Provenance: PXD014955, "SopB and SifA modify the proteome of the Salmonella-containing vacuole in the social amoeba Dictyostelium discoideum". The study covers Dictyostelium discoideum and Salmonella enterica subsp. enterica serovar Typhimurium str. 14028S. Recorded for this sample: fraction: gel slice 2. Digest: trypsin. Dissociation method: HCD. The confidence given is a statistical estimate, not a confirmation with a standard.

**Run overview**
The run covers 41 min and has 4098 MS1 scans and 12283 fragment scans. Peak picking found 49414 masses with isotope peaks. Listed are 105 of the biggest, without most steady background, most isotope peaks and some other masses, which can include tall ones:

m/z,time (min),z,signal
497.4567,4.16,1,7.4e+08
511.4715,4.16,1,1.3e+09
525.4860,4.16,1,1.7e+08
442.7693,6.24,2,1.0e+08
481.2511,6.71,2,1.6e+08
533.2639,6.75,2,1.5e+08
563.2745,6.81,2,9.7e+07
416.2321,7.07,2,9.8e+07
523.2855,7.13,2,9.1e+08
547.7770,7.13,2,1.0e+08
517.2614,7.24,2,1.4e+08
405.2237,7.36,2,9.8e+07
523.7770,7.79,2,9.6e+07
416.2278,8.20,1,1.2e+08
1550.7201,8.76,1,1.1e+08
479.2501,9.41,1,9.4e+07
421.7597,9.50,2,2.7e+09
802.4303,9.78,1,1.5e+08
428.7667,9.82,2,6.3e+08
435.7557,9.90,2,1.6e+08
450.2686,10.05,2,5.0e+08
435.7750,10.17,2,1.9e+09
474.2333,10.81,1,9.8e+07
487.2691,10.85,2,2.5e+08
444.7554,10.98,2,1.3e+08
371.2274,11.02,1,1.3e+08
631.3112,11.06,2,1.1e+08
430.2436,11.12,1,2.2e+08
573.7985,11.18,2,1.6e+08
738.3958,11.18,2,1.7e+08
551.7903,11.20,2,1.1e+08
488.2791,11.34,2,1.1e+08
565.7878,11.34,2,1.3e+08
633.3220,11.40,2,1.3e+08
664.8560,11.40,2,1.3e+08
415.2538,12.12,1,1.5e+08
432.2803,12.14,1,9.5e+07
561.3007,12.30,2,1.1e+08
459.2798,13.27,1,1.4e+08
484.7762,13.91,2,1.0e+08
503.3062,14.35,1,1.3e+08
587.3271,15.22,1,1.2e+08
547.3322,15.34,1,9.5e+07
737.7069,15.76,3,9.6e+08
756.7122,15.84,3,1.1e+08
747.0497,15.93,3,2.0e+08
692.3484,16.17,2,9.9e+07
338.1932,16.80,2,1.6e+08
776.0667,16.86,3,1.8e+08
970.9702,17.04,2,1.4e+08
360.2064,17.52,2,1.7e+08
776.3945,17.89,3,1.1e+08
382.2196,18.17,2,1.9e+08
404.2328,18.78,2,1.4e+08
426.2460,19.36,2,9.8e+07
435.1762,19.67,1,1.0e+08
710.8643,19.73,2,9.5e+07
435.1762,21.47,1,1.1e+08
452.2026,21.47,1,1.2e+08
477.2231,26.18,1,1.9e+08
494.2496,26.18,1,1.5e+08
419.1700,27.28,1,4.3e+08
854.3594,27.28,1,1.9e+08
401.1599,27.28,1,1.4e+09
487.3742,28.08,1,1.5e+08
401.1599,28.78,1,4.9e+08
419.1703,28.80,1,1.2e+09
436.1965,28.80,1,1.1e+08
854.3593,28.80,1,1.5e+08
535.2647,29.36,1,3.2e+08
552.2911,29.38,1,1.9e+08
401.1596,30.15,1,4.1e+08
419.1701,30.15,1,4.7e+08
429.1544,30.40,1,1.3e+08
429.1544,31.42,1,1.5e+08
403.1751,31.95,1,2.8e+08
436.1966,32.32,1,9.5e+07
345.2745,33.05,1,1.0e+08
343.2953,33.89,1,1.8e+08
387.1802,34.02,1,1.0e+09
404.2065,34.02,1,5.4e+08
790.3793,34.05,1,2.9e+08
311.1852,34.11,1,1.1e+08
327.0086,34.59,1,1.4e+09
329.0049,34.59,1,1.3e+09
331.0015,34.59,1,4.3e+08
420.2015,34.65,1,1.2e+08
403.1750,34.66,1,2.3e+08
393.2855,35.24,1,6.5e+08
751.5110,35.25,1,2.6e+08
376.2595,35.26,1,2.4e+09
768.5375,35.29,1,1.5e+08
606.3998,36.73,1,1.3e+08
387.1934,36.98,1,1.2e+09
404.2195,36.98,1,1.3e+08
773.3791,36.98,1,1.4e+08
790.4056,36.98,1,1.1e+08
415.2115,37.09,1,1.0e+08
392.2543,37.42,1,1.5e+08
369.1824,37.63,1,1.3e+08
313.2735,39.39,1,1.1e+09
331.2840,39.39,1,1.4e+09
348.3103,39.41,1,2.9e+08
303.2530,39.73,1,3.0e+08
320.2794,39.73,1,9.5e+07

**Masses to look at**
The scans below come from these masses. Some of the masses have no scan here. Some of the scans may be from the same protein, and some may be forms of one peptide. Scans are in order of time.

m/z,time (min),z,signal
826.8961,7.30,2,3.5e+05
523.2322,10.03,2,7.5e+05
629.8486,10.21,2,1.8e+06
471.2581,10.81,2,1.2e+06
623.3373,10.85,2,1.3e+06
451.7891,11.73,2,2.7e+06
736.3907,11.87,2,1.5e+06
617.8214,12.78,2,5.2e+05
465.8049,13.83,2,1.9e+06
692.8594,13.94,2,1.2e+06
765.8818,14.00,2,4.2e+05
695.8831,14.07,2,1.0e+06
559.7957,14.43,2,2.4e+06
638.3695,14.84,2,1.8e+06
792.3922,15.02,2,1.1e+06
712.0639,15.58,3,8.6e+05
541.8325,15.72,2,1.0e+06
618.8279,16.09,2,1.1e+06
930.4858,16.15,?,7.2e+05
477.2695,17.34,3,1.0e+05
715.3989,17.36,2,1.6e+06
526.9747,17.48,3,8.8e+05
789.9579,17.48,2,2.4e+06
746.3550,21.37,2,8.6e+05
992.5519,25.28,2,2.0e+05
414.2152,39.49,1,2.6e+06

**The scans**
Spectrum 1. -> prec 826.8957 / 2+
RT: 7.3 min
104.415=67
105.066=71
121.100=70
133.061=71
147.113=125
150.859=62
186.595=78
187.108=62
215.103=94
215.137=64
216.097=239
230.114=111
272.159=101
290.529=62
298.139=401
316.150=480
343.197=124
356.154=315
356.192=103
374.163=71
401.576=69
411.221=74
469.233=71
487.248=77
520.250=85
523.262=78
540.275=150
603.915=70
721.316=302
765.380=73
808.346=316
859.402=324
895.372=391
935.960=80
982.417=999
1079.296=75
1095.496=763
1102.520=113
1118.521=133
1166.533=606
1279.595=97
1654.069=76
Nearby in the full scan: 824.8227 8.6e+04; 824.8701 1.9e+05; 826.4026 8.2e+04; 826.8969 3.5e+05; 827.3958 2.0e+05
Peaks accounted for: 520.25 y6, 721.32 y9 +GGS, 808.35 y10 +S, 895.37 y11 +S, 982.42 y12 +S, 1095.50 y13 +L, 1166.53 y14 +A, 1279.60 y15 +L, 216.10 b2 +SQ, 374.16 b4 +SA, 487.25 b5 +L, 356.15 b4-H2O, 469.23 b5-H2O, 540.28 b6-H2O, 272.16 SAL internal, 343.20 SALA internal
Interpretation: SQSALALSSSGGSGGSSGR
ID confidence: 99%

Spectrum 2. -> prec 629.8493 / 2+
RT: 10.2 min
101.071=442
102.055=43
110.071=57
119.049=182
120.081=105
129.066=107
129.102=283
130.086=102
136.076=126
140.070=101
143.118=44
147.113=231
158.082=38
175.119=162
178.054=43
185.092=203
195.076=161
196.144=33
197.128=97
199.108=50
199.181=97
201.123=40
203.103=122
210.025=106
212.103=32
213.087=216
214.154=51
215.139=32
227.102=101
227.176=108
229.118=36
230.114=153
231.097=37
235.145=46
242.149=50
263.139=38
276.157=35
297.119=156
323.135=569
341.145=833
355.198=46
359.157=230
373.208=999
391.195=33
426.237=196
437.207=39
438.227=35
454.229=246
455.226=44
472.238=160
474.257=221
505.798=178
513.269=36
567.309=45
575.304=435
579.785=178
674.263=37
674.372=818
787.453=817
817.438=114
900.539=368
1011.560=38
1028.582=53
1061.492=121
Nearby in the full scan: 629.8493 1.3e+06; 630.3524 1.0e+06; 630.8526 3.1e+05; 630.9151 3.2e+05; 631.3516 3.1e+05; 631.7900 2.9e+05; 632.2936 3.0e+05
Peaks accounted for: 147.11 y1 +K, 276.16 y2 +E, 373.21 y3 +P, 474.26 y4 +T, 575.30 y5 +T, 674.37 y6 +V, 787.45 y7 +I, 900.54 y8 +I, 231.10 b2 +ET, 359.16 b3 +Q, 472.24 b4 +I, 129.10 y1-H2O, 130.09 y1-NH3, 355.20 y3-H2O, 505.80 y9-H2O++, 213.09 b2-H2O, 341.15 b3-H2O, 454.23 b4-H2O, 567.31 b5-H2O, 102.06 a1, 203.10 a2, 199.11 TP internal, 199.18 II-CO internal, 201.12 VT internal, 212.10 TQ-H2O internal, 214.15 QI-CO internal, 227.10 PE internal, 227.18 II internal, 230.11 TQ internal, 242.15 QI internal, 101.07 Imm-Q
Interpretation: ETQIIVTTPEK
ID confidence: 99%

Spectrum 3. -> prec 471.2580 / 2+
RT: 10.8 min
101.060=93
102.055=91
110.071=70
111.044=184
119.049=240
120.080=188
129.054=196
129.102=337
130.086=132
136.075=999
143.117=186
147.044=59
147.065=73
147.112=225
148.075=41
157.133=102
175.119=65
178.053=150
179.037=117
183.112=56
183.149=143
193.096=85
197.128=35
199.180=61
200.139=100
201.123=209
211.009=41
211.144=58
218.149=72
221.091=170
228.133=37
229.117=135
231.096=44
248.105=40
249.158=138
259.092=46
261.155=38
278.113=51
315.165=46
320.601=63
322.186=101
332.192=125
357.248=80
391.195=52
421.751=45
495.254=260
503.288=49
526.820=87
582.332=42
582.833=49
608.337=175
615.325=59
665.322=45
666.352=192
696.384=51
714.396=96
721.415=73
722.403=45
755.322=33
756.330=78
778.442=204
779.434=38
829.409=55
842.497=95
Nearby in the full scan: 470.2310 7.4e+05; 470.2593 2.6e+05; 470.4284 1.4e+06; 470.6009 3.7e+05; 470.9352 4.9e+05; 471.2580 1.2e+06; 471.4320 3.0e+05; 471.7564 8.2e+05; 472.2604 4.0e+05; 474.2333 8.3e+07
Peaks accounted for: 147.11 y1 +K, 218.15 y2 +A, 332.19 y3 +N, 495.25 y4 +Y, 608.34 y5 +I, 721.42 y6 +L, 778.44 y7 +G, 221.09 b2 +YG, 129.10 y1-H2O, 130.09 y1-NH3, 200.14 y2-H2O, 201.12 y2-NH3, 315.17 y3-NH3, 193.10 a2, 391.20 IYN internal, 136.08 Imm-Y
Interpretation: YGLIYNAK
ID confidence: 99%

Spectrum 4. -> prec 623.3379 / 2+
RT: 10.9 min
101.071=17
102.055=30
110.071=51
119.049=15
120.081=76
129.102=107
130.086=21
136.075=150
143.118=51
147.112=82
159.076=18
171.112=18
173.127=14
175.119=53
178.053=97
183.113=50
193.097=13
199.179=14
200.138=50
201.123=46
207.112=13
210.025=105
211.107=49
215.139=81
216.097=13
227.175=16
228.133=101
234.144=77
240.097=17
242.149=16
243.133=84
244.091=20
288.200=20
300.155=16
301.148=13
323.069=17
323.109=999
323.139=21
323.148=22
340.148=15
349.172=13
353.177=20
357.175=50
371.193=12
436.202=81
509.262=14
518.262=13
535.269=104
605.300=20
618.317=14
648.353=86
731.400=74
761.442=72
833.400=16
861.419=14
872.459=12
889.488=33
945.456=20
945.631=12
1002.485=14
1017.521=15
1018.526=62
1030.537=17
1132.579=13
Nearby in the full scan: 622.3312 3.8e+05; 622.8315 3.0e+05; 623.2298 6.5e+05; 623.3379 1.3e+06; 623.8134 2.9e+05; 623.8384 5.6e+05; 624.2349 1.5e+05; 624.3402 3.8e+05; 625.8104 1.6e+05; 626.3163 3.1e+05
Peaks accounted for: 147.11 y1 +K, 234.14 y2 +S, 349.17 y3 +D, 436.20 y4 +S, 535.27 y5 +V, 648.35 y6 +I, 761.44 y7 +L, 889.49 y8 +Q, 1132.58 y10 +NE, 228.13 b2 +LN, 357.18 b3 +E, 129.10 y1-H2O, 130.09 y1-NH3, 211.11 b2-NH3, 340.15 b3-NH3, 200.14 a2, 371.19 EQL internal, 101.07 Imm-Q, 102.06 Imm-E
Interpretation: LNEQLIVSDSK
ID confidence: 99%

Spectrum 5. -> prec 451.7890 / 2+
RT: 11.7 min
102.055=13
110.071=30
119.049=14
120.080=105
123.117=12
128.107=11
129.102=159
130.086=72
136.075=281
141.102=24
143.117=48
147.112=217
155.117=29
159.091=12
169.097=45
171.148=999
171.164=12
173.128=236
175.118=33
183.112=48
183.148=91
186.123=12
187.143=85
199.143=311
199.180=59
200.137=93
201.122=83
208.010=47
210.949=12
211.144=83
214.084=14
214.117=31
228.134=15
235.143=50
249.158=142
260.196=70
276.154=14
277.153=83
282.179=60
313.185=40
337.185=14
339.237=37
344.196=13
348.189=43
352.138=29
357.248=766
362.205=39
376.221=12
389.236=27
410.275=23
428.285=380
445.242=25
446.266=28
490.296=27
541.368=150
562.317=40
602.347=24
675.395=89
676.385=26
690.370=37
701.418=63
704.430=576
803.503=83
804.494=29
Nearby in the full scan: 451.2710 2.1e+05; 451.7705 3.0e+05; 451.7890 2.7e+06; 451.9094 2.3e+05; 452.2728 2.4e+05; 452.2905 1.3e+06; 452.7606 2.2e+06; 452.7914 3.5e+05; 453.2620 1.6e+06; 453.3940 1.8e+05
Peaks accounted for: 147.11 y1 +K, 260.20 y2 +L, 357.25 y3 +P, 428.29 y4 +A, 541.37 y5 +I, 704.43 y6 +Y, 803.50 y7 +V, 199.14 b2 +VV, 362.21 b3 +Y, 129.10 y1-H2O, 130.09 y1-NH3, 339.24 y3-H2O, 410.28 y4-H2O, 344.20 b3-H2O, 171.15 a2, 141.10 AP-CO internal, 169.10 AP internal, 183.15 PL-CO internal, 211.14 PL internal, 249.16 YI-CO internal, 277.15 YI internal, 282.18 IAP internal, 348.19 YIA internal, 376.22 VYI internal, 445.24 YIAP internal, 136.08 Imm-Y
Interpretation: VVYIAPLK
ID confidence: 99%

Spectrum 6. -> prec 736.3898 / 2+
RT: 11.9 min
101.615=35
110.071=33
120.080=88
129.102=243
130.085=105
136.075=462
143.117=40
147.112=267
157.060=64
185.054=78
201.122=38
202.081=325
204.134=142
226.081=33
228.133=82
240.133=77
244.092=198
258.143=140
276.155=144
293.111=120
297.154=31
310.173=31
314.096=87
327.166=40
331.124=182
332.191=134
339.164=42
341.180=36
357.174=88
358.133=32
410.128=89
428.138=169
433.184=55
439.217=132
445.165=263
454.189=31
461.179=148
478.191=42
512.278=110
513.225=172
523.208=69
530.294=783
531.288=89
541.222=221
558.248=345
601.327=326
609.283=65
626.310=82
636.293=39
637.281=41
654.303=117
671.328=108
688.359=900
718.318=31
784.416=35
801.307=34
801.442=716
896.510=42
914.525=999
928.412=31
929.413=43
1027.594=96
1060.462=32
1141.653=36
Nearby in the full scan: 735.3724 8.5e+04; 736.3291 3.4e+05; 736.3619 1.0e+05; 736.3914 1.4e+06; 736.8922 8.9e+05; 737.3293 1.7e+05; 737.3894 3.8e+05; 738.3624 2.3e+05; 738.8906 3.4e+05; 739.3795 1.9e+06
Peaks accounted for: 147.11 y1 +K, 204.13 y2 +G, 332.19 y4 +GA, 530.29 y6 +PT, 601.33 y7 +A, 688.36 y8 +S, 801.44 y9 +I, 914.53 y10 +L, 1141.65 y12 +NI, 202.08 b2 +SN, 331.12 b3 +E, 445.17 b4 +N, 558.25 b5 +I, 671.33 b6 +L, 784.42 b7 +I, 129.10 y1-H2O, 130.09 y1-NH3, 258.14 y3-NH3, 512.28 y6-H2O, 896.51 y10-H2O, 185.05 b2-NH3, 314.10 b3-NH3, 428.14 b4-NH3, 541.22 b5-NH3, 654.30 b6-NH3, 201.12 IS internal, 226.08 NE-H2O internal, 228.13 NI internal, 244.09 NE internal, 327.17 APTG internal, 339.16 ENI-H2O internal, 357.17 ENI internal, 358.13 NEN internal
Interpretation: SNENILISAPTGAGK
ID confidence: 99%

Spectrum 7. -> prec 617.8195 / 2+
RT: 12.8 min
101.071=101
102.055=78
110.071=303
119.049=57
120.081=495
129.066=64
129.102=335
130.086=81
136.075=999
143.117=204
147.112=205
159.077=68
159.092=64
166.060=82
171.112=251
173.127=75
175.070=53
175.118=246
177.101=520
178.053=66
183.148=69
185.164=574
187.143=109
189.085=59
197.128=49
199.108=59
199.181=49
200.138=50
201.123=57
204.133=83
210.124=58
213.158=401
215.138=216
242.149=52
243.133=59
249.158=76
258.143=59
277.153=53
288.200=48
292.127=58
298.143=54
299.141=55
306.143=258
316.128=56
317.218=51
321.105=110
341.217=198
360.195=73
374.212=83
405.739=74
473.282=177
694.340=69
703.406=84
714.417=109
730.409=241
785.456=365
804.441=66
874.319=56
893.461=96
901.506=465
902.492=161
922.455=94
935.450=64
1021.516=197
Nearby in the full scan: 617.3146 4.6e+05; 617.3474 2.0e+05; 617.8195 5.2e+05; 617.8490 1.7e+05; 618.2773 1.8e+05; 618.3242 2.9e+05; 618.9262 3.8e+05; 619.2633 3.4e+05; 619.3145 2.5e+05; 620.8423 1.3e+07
Peaks accounted for: no assignments
Interpretation: not identified

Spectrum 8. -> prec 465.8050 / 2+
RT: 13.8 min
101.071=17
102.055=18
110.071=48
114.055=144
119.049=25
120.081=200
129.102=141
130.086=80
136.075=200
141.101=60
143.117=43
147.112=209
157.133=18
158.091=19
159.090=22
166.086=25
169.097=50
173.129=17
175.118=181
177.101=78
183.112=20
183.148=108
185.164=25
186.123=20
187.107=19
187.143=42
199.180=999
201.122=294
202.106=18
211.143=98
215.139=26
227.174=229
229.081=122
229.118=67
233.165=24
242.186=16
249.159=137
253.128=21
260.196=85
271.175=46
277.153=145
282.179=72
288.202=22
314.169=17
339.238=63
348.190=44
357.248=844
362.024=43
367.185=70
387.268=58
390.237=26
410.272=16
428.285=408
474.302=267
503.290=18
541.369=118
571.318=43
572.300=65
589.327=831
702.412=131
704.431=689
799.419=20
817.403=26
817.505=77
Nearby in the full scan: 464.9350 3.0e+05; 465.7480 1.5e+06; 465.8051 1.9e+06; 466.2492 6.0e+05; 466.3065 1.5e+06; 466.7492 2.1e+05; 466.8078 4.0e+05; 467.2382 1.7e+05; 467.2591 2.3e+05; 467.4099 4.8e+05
Peaks accounted for: 147.11 y1 +K, 260.20 y2 +L, 357.25 y3 +P, 428.29 y4 +A, 541.37 y5 +I, 704.43 y6 +Y, 227.17 b2 +II, 390.24 b3 +Y, 129.10 y1-H2O, 130.09 y1-NH3, 242.19 y2-H2O, 339.24 y3-H2O, 410.27 y4-H2O, 199.18 a2, 141.10 AP-CO internal, 169.10 AP internal, 183.15 PL-CO internal, 211.14 PL internal, 249.16 IY-CO internal, 277.15 IY internal, 282.18 IAP internal, 348.19 YIA internal, 136.08 Imm-Y
Interpretation: IIYIAPLK
ID confidence: 99%

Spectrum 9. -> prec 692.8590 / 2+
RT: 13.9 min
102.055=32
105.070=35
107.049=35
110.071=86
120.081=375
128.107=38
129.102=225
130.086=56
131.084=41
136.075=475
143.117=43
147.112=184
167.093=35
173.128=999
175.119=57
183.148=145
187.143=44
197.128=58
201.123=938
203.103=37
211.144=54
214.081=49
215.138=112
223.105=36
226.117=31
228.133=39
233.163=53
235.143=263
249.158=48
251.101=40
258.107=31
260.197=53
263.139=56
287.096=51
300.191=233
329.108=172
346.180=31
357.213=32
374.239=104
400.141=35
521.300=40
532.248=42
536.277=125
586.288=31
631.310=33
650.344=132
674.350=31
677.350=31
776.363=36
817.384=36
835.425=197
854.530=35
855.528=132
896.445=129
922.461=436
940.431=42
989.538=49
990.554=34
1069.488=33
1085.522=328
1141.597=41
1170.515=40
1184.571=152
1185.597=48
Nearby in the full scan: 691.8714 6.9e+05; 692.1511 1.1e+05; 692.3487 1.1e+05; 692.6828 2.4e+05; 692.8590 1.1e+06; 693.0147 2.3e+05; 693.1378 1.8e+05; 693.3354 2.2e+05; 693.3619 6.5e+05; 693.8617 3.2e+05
Peaks accounted for: 147.11 y1 +K, 260.20 y2 +I, 374.24 y3 +N, 521.30 y4 +F, 650.34 y5 +E, 835.43 y7 +GQ, 922.46 y8 +S, 1085.52 y9 +Y, 201.12 b2 +SI, 300.19 b3 +V, 129.10 y1-H2O, 130.09 y1-NH3, 357.21 y3-NH3, 173.13 a2, 223.11 YS-CO internal, 228.13 NI internal, 235.14 VY-CO internal, 251.10 YS internal, 258.11 QE internal, 263.14 VY internal, 102.06 Imm-E, 120.08 Imm-F, 136.08 Imm-Y
Interpretation: SIVYSGQEFNIK
ID confidence: 99%

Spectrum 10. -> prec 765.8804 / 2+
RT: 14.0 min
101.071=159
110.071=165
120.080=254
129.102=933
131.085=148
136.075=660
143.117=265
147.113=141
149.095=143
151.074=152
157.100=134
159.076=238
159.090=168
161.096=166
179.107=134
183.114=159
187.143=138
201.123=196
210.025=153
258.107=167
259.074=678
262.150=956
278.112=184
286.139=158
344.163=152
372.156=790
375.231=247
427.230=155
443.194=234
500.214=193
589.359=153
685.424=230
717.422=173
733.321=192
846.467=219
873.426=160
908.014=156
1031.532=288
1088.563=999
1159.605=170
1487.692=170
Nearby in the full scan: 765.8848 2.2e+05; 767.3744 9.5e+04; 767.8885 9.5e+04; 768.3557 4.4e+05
Peaks accounted for: 262.15 y2 +SR, 375.23 y3 +I, 589.36 y5 +TL, 717.42 y6 +Q, 846.47 y7 +E, 1031.53 y9 +GQ, 1088.56 y10 +G, 1159.61 y11 +A, 259.07 b2 +[Gln->pyro-Glu]-QM[Oxidation], 372.16 b3 +I, 443.19 b4 +A, 500.21 b5 +G, 344.16 a3, 201.12 IS internal, 258.11 QE internal, 101.07 Imm-Q
Interpretation: [Gln->pyro-Glu]-QM[Oxidation]IAGGQEQTLISR
ID confidence: 99%

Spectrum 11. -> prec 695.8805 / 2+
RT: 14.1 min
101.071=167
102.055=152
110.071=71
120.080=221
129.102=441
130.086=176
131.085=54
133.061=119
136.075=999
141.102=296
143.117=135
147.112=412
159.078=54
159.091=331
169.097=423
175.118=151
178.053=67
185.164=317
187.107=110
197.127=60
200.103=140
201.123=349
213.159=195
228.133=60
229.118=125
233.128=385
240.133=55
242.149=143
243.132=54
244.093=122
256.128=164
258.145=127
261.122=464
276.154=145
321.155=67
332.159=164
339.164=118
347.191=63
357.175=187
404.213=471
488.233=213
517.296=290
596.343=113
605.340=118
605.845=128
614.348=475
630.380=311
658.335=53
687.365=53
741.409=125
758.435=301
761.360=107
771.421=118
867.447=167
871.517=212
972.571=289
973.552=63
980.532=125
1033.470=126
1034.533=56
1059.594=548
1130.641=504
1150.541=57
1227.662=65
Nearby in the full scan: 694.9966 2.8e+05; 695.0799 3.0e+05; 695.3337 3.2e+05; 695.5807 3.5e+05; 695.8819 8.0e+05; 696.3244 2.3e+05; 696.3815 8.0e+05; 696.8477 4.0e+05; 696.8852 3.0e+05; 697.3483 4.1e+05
Peaks accounted for: 147.11 y1 +K, 276.15 y2 +E, 347.19 y3 +A, 404.21 y4 +G, 517.30 y5 +L, 630.38 y6 +I, 758.44 y7 +Q, 871.52 y8 +I, 972.57 y9 +T, 1059.59 y10 +S, 1130.64 y11 +A, 614.35 y12++ +P, 261.12 b2 +YP, 332.16 b3 +A, 129.10 y1-H2O, 130.09 y1-NH3, 258.15 y2-H2O, 741.41 y7-NH3, 605.34 y12-H2O++, 233.13 a2, 687.37 precursor-NH3++, 141.10 PA-CO internal, 169.10 PA internal, 242.15 IQ internal, 256.13 PAS internal, 357.18 PAST internal, 101.07 Imm-Q, 102.06 Imm-E, 136.08 Imm-Y, 605.85 y12-H2O++ isotope
Interpretation: YPASTIQILGAEK
ID confidence: 99%

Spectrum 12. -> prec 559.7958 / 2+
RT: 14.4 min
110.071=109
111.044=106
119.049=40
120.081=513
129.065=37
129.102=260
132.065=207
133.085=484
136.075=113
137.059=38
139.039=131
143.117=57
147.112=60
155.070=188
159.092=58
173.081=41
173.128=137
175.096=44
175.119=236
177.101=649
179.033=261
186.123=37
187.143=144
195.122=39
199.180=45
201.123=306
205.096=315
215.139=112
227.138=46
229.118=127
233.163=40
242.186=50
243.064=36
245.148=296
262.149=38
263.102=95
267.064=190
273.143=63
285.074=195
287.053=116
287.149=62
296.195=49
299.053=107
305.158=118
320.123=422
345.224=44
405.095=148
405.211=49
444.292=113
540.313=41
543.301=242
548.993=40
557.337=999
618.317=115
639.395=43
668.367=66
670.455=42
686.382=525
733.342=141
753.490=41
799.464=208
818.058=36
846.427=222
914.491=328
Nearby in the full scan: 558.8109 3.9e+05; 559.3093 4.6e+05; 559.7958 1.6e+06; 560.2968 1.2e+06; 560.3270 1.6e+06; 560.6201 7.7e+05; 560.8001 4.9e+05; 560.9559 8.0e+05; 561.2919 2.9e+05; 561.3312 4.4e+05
Peaks accounted for: 175.12 y1 +R, 557.34 y5, 686.38 y6 +E, 799.46 y7 +I, 914.49 y8 +D, 205.10 b2 +GF, 320.12 b3 +D, 540.31 y5-NH3, 668.37 y6-H2O, 177.10 a2, 187.14 TL-CO internal, 201.12 DI-CO internal, 215.14 TL internal, 229.12 DI internal, 263.10 FD internal, 120.08 Imm-F
Interpretation: GFDIEPTLAR
ID confidence: 99%

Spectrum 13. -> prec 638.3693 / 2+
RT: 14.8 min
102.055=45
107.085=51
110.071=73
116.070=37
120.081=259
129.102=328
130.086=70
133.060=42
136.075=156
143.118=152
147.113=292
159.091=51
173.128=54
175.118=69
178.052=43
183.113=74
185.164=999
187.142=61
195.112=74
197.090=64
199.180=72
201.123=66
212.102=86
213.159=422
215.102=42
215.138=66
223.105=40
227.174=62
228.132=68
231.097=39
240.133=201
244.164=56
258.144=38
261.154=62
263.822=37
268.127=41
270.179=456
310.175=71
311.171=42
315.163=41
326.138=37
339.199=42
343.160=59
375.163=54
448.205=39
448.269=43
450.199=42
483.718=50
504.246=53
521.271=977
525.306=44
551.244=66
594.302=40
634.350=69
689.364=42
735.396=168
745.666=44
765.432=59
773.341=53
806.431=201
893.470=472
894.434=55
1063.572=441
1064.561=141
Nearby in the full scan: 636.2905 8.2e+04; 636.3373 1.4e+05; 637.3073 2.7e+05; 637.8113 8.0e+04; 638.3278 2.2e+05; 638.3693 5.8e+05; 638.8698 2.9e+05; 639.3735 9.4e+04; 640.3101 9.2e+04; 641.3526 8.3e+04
Peaks accounted for: 147.11 y1 +K, 310.18 y2 +Y, 521.27 y4 +PN, 634.35 y5 +L, 735.40 y6 +T, 806.43 y7 +A, 893.47 y8 +S, 1063.57 y10 +GL, 213.16 b2 +IV, 270.18 b3 +G, 129.10 y1-H2O, 130.09 y1-NH3, 504.25 y4-NH3, 185.16 a2, 173.13 LS-CO internal, 183.11 LS-H2O internal, 187.14 TL-CO internal, 201.12 LS internal, 212.10 PN internal, 215.14 TL internal, 240.13 GLS-H2O internal, 258.14 GLS internal, 375.16 PNY internal, 136.08 Imm-Y
Interpretation: IVGLSATLPNYK
ID confidence: 99%

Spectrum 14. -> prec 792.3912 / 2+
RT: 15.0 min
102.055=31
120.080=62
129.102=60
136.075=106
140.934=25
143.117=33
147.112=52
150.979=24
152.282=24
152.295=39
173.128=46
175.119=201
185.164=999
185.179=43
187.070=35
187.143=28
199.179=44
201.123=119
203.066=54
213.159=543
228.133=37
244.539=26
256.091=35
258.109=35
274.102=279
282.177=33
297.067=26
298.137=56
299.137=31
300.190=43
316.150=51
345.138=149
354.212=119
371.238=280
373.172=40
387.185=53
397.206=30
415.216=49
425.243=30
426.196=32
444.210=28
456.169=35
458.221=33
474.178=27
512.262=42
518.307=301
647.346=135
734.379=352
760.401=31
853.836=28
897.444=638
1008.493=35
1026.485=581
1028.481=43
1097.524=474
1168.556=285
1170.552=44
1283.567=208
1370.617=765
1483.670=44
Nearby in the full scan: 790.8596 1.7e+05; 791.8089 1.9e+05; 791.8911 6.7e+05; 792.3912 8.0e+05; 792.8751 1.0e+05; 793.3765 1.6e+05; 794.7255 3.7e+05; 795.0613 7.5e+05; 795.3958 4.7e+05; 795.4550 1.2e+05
Peaks accounted for: 175.12 y1 +R, 371.24 y3 +PV, 518.31 y4 +F, 647.35 y5 +E, 734.38 y6 +S, 897.44 y7 +Y, 1026.49 y8 +E, 1097.52 y9 +A, 1168.56 y10 +A, 1370.62 y12 +SD, 213.16 b2 +VL, 300.19 b3 +S, 415.22 b4 +D, 354.21 y3-NH3, 282.18 b3-H2O, 397.21 b4-H2O, 185.16 a2, 173.13 LS-CO internal, 187.07 DA internal, 201.12 LS internal, 203.07 SD internal, 256.09 SDA-H2O internal, 258.11 DAA internal, 274.10 SDA internal, 298.14 LSD-H2O internal, 316.15 LSD internal, 345.14 SDAA internal, 387.19 LSDA internal, 102.06 Imm-E, 120.08 Imm-F, 136.08 Imm-Y
Interpretation: VLSDAAEYSEFPVR as its M+1 isotope
ID confidence: 99%

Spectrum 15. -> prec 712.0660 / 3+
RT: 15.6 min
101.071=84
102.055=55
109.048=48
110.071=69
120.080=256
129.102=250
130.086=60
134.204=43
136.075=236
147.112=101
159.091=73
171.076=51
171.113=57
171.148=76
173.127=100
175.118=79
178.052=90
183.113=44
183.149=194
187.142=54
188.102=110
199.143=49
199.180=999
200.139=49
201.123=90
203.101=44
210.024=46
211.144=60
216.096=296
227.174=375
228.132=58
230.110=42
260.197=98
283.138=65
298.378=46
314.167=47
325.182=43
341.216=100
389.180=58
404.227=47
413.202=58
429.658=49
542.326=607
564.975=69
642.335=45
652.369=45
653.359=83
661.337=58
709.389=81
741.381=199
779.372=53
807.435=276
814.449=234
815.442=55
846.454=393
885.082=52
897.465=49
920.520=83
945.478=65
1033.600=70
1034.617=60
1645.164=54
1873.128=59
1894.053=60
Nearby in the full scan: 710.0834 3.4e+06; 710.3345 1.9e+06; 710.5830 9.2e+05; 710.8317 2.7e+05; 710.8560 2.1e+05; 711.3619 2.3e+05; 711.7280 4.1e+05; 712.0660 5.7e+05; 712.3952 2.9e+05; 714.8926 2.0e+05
Peaks accounted for: 147.11 y1 +K, 260.20 y2 +I, 542.33 y5 +PGQ, 807.44 y7 +HQ, 404.23 y7++, 920.52 y8 +I, 1033.60 y9 +L, 741.38 y13++, 846.45 y15++ +PL, 227.17 b2 +LI, 341.22 b3 +N, 129.10 y1-H2O, 130.09 y1-NH3, 653.36 y6-NH3, 709.39 y13-CH4SO++, 945.48 y17-NH3++, 199.18 a2, 173.13 LS-CO internal, 183.11 LS-H2O internal, 183.15 PL-CO internal, 188.10 NT-CO internal, 200.14 IN-CO internal, 201.12 LS internal, 211.14 PL internal, 216.10 NT internal, 228.13 IN internal, 283.14 QPG internal, 413.20 PLSD internal, 101.07 Imm-Q, 110.07 Imm-H
Interpretation: LINTPLSDM[Oxidation]VLIHQPGQIK as its M+1 isotope
ID confidence: 99%

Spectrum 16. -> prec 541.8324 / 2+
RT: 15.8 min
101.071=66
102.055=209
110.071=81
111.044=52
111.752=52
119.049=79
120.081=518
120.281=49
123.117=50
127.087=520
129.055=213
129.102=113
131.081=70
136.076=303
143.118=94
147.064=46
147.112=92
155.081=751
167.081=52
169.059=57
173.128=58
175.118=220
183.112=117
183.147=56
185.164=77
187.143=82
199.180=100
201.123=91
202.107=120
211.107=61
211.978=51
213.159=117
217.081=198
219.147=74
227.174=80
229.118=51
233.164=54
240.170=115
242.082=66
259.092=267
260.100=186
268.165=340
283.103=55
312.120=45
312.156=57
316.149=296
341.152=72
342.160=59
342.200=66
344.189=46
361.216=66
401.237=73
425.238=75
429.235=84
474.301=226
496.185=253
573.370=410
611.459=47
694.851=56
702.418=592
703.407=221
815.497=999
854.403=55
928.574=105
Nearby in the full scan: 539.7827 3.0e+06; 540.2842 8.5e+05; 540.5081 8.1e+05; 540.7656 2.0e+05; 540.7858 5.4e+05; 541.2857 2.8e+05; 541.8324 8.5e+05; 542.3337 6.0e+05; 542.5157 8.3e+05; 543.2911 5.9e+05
Peaks accounted for: 175.12 y1 +R, 361.22 y3 +VS, 474.30 y4 +I, 573.37 y5 +V, 702.42 y6 +E, 815.50 y7 +L, 928.57 y8 +I, 155.08 b2 +GP, 268.17 b3 +I, 344.19 y3-NH3, 127.09 a2, 240.17 a3, 185.16 VI-CO internal, 199.18 IL-CO internal, 201.12 EV-CO internal, 211.11 EV-H2O internal, 213.16 VI internal, 227.17 IL internal, 229.12 EV internal, 342.20 LEV internal, 102.06 Imm-E
Interpretation: GPILEVIVSR
ID confidence: 99%

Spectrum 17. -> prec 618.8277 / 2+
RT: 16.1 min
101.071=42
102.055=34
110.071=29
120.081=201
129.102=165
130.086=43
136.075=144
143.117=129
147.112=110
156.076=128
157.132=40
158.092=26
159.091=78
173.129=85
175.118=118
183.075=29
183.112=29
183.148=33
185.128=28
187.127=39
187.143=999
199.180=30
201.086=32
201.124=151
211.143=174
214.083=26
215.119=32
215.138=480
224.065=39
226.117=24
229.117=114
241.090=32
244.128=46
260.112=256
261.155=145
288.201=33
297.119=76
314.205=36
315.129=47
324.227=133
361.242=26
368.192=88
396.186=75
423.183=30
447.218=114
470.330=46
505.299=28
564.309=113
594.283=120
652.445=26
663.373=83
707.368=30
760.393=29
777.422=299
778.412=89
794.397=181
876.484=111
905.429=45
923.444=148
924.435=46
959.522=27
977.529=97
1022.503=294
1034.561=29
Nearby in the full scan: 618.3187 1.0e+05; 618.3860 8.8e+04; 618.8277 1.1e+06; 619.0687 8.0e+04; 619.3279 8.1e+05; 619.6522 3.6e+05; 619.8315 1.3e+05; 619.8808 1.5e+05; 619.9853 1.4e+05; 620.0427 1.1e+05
Peaks accounted for: 147.11 y1 +K, 261.16 y2 +N, 447.22 y4 +GE, 594.28 y5 +F, 707.37 y6 +L, 794.40 y7 +S, 923.44 y8 +E, 1022.50 y9 +V, 215.14 b2 +TI, 314.21 b3 +V, 129.10 y1-H2O, 130.09 y1-NH3, 244.13 y2-NH3, 905.43 y8-H2O, 187.14 a2, 173.13 SL-CO internal, 183.11 SL-H2O internal, 201.12 SL internal, 229.12 VE internal, 102.06 Imm-E, 120.08 Imm-F
Interpretation: TIVESLFGENK
ID confidence: 99%

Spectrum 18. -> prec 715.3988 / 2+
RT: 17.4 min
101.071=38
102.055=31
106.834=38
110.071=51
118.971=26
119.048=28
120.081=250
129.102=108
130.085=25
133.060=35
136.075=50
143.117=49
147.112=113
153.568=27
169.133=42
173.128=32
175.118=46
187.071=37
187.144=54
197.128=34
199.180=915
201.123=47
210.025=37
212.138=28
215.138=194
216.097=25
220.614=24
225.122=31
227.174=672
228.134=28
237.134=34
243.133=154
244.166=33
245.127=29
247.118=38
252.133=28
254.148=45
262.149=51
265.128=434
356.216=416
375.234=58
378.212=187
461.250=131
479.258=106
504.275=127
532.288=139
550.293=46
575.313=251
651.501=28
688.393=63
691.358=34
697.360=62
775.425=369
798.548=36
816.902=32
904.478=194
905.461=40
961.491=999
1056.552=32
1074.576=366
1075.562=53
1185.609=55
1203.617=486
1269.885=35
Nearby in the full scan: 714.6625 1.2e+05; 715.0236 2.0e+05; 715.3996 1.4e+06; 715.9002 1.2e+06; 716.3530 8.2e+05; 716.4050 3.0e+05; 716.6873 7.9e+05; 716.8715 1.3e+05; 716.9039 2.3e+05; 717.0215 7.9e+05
Peaks accounted for: 175.12 y1 +R, 262.15 y2 +S, 375.23 y3 +I, 504.28 y4 +E, 575.31 y5 +A, 688.39 y6 +I, 775.43 y7 +S, 904.48 y8 +E, 961.49 y9 +G, 1074.58 y10 +I, 1203.62 y11 +E, 227.17 b2 +LI, 356.22 b3 +E, 245.13 y2-NH3, 1185.61 y11-H2O, 199.18 a2, 173.13 SI-CO internal, 187.07 GE internal, 201.12 SI internal, 215.14 IE-CO internal, 225.12 IE-H2O internal, 243.13 IE internal, 102.06 Imm-E
Interpretation: LIEIGESIAEISR
ID confidence: 99%

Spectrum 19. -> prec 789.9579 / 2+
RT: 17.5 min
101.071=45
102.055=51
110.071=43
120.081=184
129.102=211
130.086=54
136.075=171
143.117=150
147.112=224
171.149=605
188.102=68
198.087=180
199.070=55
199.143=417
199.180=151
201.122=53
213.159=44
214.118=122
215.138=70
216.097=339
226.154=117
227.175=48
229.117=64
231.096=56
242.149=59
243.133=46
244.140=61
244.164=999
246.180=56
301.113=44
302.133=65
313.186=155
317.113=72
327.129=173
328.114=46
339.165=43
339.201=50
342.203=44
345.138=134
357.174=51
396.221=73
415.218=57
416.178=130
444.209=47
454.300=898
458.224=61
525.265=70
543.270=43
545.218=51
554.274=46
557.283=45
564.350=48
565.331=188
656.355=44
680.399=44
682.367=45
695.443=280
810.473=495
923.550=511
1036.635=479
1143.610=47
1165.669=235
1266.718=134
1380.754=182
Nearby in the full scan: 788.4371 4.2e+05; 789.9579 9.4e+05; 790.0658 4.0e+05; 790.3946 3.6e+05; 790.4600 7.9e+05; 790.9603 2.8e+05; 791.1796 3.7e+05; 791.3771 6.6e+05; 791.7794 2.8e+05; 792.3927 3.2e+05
Peaks accounted for: 147.11 y1 +K, 244.16 y2 +P, 454.30 y4 +PL, 695.44 y6 +LQ, 810.47 y7 +D, 923.55 y8 +L, 1036.64 y9 +L, 1165.67 y10 +E, 1266.72 y11 +T, 1380.75 y12 +N, 199.14 b2 +VV, 313.19 b3 +N, 543.27 b5 +TE, 656.36 b6 +L, 129.10 y1-H2O, 130.09 y1-NH3, 226.15 y2-H2O, 565.33 y5-NH3, 682.37 y12-NH3++, 396.22 b4-H2O, 525.27 b5-H2O, 171.15 a2, 188.10 NT-CO internal, 198.09 NT-H2O internal, 199.18 LL-CO internal, 201.12 LD-CO internal, 214.12 VN internal, 215.14 EL-CO internal, 216.10 NT internal, 227.18 LL internal, 229.12 LD internal, 231.10 TE internal, 242.15 LQ internal, 243.13 EL internal, 327.13 NTE-H2O internal, 339.20 LQP internal, 342.20 LLD internal, 345.14 NTE internal, 357.17 DLQ internal, 444.21 VNTE internal, 458.22 NTEL internal, 101.07 Imm-Q, 102.06 Imm-E
Interpretation: VVNTELLDLQPLPK
ID confidence: 99%

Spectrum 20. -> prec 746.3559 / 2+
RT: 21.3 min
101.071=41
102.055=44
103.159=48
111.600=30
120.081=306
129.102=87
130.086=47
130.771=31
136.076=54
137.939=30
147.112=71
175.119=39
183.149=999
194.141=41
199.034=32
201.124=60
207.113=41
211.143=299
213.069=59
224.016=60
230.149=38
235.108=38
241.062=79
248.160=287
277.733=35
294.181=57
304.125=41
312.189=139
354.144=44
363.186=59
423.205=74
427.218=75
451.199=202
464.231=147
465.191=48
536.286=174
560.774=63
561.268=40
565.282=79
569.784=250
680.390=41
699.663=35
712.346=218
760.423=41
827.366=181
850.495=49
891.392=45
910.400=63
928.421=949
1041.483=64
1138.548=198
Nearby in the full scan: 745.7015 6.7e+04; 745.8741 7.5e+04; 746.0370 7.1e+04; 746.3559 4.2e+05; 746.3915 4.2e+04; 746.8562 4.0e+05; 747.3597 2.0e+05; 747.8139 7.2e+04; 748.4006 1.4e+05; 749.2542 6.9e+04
Peaks accounted for: 147.11 y1 +K, 248.16 y2 +T, 363.19 y3 +D, 464.23 y4 +T, 565.28 y5 +T, 712.35 y6 +F, 827.37 y7 +D, 928.42 y8 +T, 1138.55 y10 +PI, 569.78 y10++, 241.06 b2 +C[Pyro-carbamidomethyl]P, 354.14 b3 +L, 451.20 b4 +P, 129.10 y1-H2O, 130.09 y1-NH3, 230.15 y2-H2O, 910.40 y8-H2O, 560.77 y10-H2O++, 561.27 y10-NH3++, 213.07 a2, 423.21 a4, 183.15 PL-CO internal, 211.14 PL internal, 294.18 PIT-H2O internal, 312.19 PIT internal, 427.22 PITD internal, 120.08 Imm-F
Interpretation: C[Pyro-carbamidomethyl]PLPITDFTTDTK
ID confidence: 75%

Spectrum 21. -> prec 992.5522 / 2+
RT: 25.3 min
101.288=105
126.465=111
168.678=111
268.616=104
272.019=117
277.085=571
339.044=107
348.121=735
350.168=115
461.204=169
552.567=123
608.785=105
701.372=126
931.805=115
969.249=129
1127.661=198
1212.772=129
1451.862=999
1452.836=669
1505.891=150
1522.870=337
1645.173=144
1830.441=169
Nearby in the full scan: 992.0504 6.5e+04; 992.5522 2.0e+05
Peaks accounted for: 1127.66 y11, 1451.86 y14 +PNL, 1522.87 y15 +A, 277.09 b2 +M[Oxidation]E, 348.12 b3 +A, 461.20 b4 +I, 1505.89 y15-NH3
Interpretation: M[Oxidation]EAIAPNLTILVGEIVGAR as its M+1 isotope
ID confidence: 90%

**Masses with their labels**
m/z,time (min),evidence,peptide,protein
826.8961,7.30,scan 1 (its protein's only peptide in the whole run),SQSALALSSSGGSGGSSGR,hbx5-1 (rests on one peptide)
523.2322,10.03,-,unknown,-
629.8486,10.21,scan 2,ETQIIVTTPEK,ascc3 (or a close relative)
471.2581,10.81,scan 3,YGLIYNAK,nop58
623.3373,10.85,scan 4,LNEQLIVSDSK,nop58
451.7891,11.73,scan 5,VVYIAPLK,ascc3
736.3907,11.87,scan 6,SNENILISAPTGAGK,ascc3
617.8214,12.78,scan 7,unknown,-
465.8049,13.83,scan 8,IIYIAPLK,ascc3
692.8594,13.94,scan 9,SIVYSGQEFNIK,ascc3
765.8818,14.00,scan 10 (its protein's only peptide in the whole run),[Gln->pyro-Glu]-QM[Oxidation]IAGGQEQTLISR,Uncharacterized protein (Q55G82) (rests on one peptide)
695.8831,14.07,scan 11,YPASTIQILGAEK,nop58
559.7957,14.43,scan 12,GFDIEPTLAR,ascc3
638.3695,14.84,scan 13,IVGLSATLPNYK,ascc3
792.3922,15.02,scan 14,VLSDAAEYSEFPVR as its M+1 isotope,ascc3
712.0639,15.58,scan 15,LINTPLSDM[Oxidation]VLIHQPGQIK as its M+1 isotope,ascc3
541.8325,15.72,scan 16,GPILEVIVSR,ascc3
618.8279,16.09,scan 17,TIVESLFGENK,ascc3
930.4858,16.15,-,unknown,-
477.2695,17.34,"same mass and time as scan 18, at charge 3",LIEIGESIAEISR,ascc3
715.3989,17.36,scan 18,LIEIGESIAEISR,ascc3
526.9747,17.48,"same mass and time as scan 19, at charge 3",VVNTELLDLQPLPK,ascc3
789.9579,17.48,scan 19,VVNTELLDLQPLPK,ascc3
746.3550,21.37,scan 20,C[Pyro-carbamidomethyl]PLPITDFTTDTK (uncertain),"ascc3, if the peptide is right"
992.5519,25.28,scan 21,M[Oxidation]EAIAPNLTILVGEIVGAR as its M+1 isotope,nop58
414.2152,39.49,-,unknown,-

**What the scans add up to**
- Scans 2, 5, 6, 8, 9, 12, 13, 14, 15, 16, 17, 18 and 19: 13 peptides of Activating signal cointegrator 1 complex subunit 3 (ascc3, Q54G57). These scans cover residues 225-243, 462-474, 497-511, 540-547, 584-594, 650-661, 1297-1310, 1375-1382, 1463-1472, 1592-1601, 1628-1638, 1846-1859 and 2064-2075 of its 2195 residues. 1 of the peptides could also come from a close relative. Scan 20 may belong here too.
- Scans 3, 4, 11 and 21: 4 peptides of Nucleolar protein 58 (nop58, Q55FI4). These scans cover residues 86-96, 281-299, 313-325 and 340-347 of its 638 residues.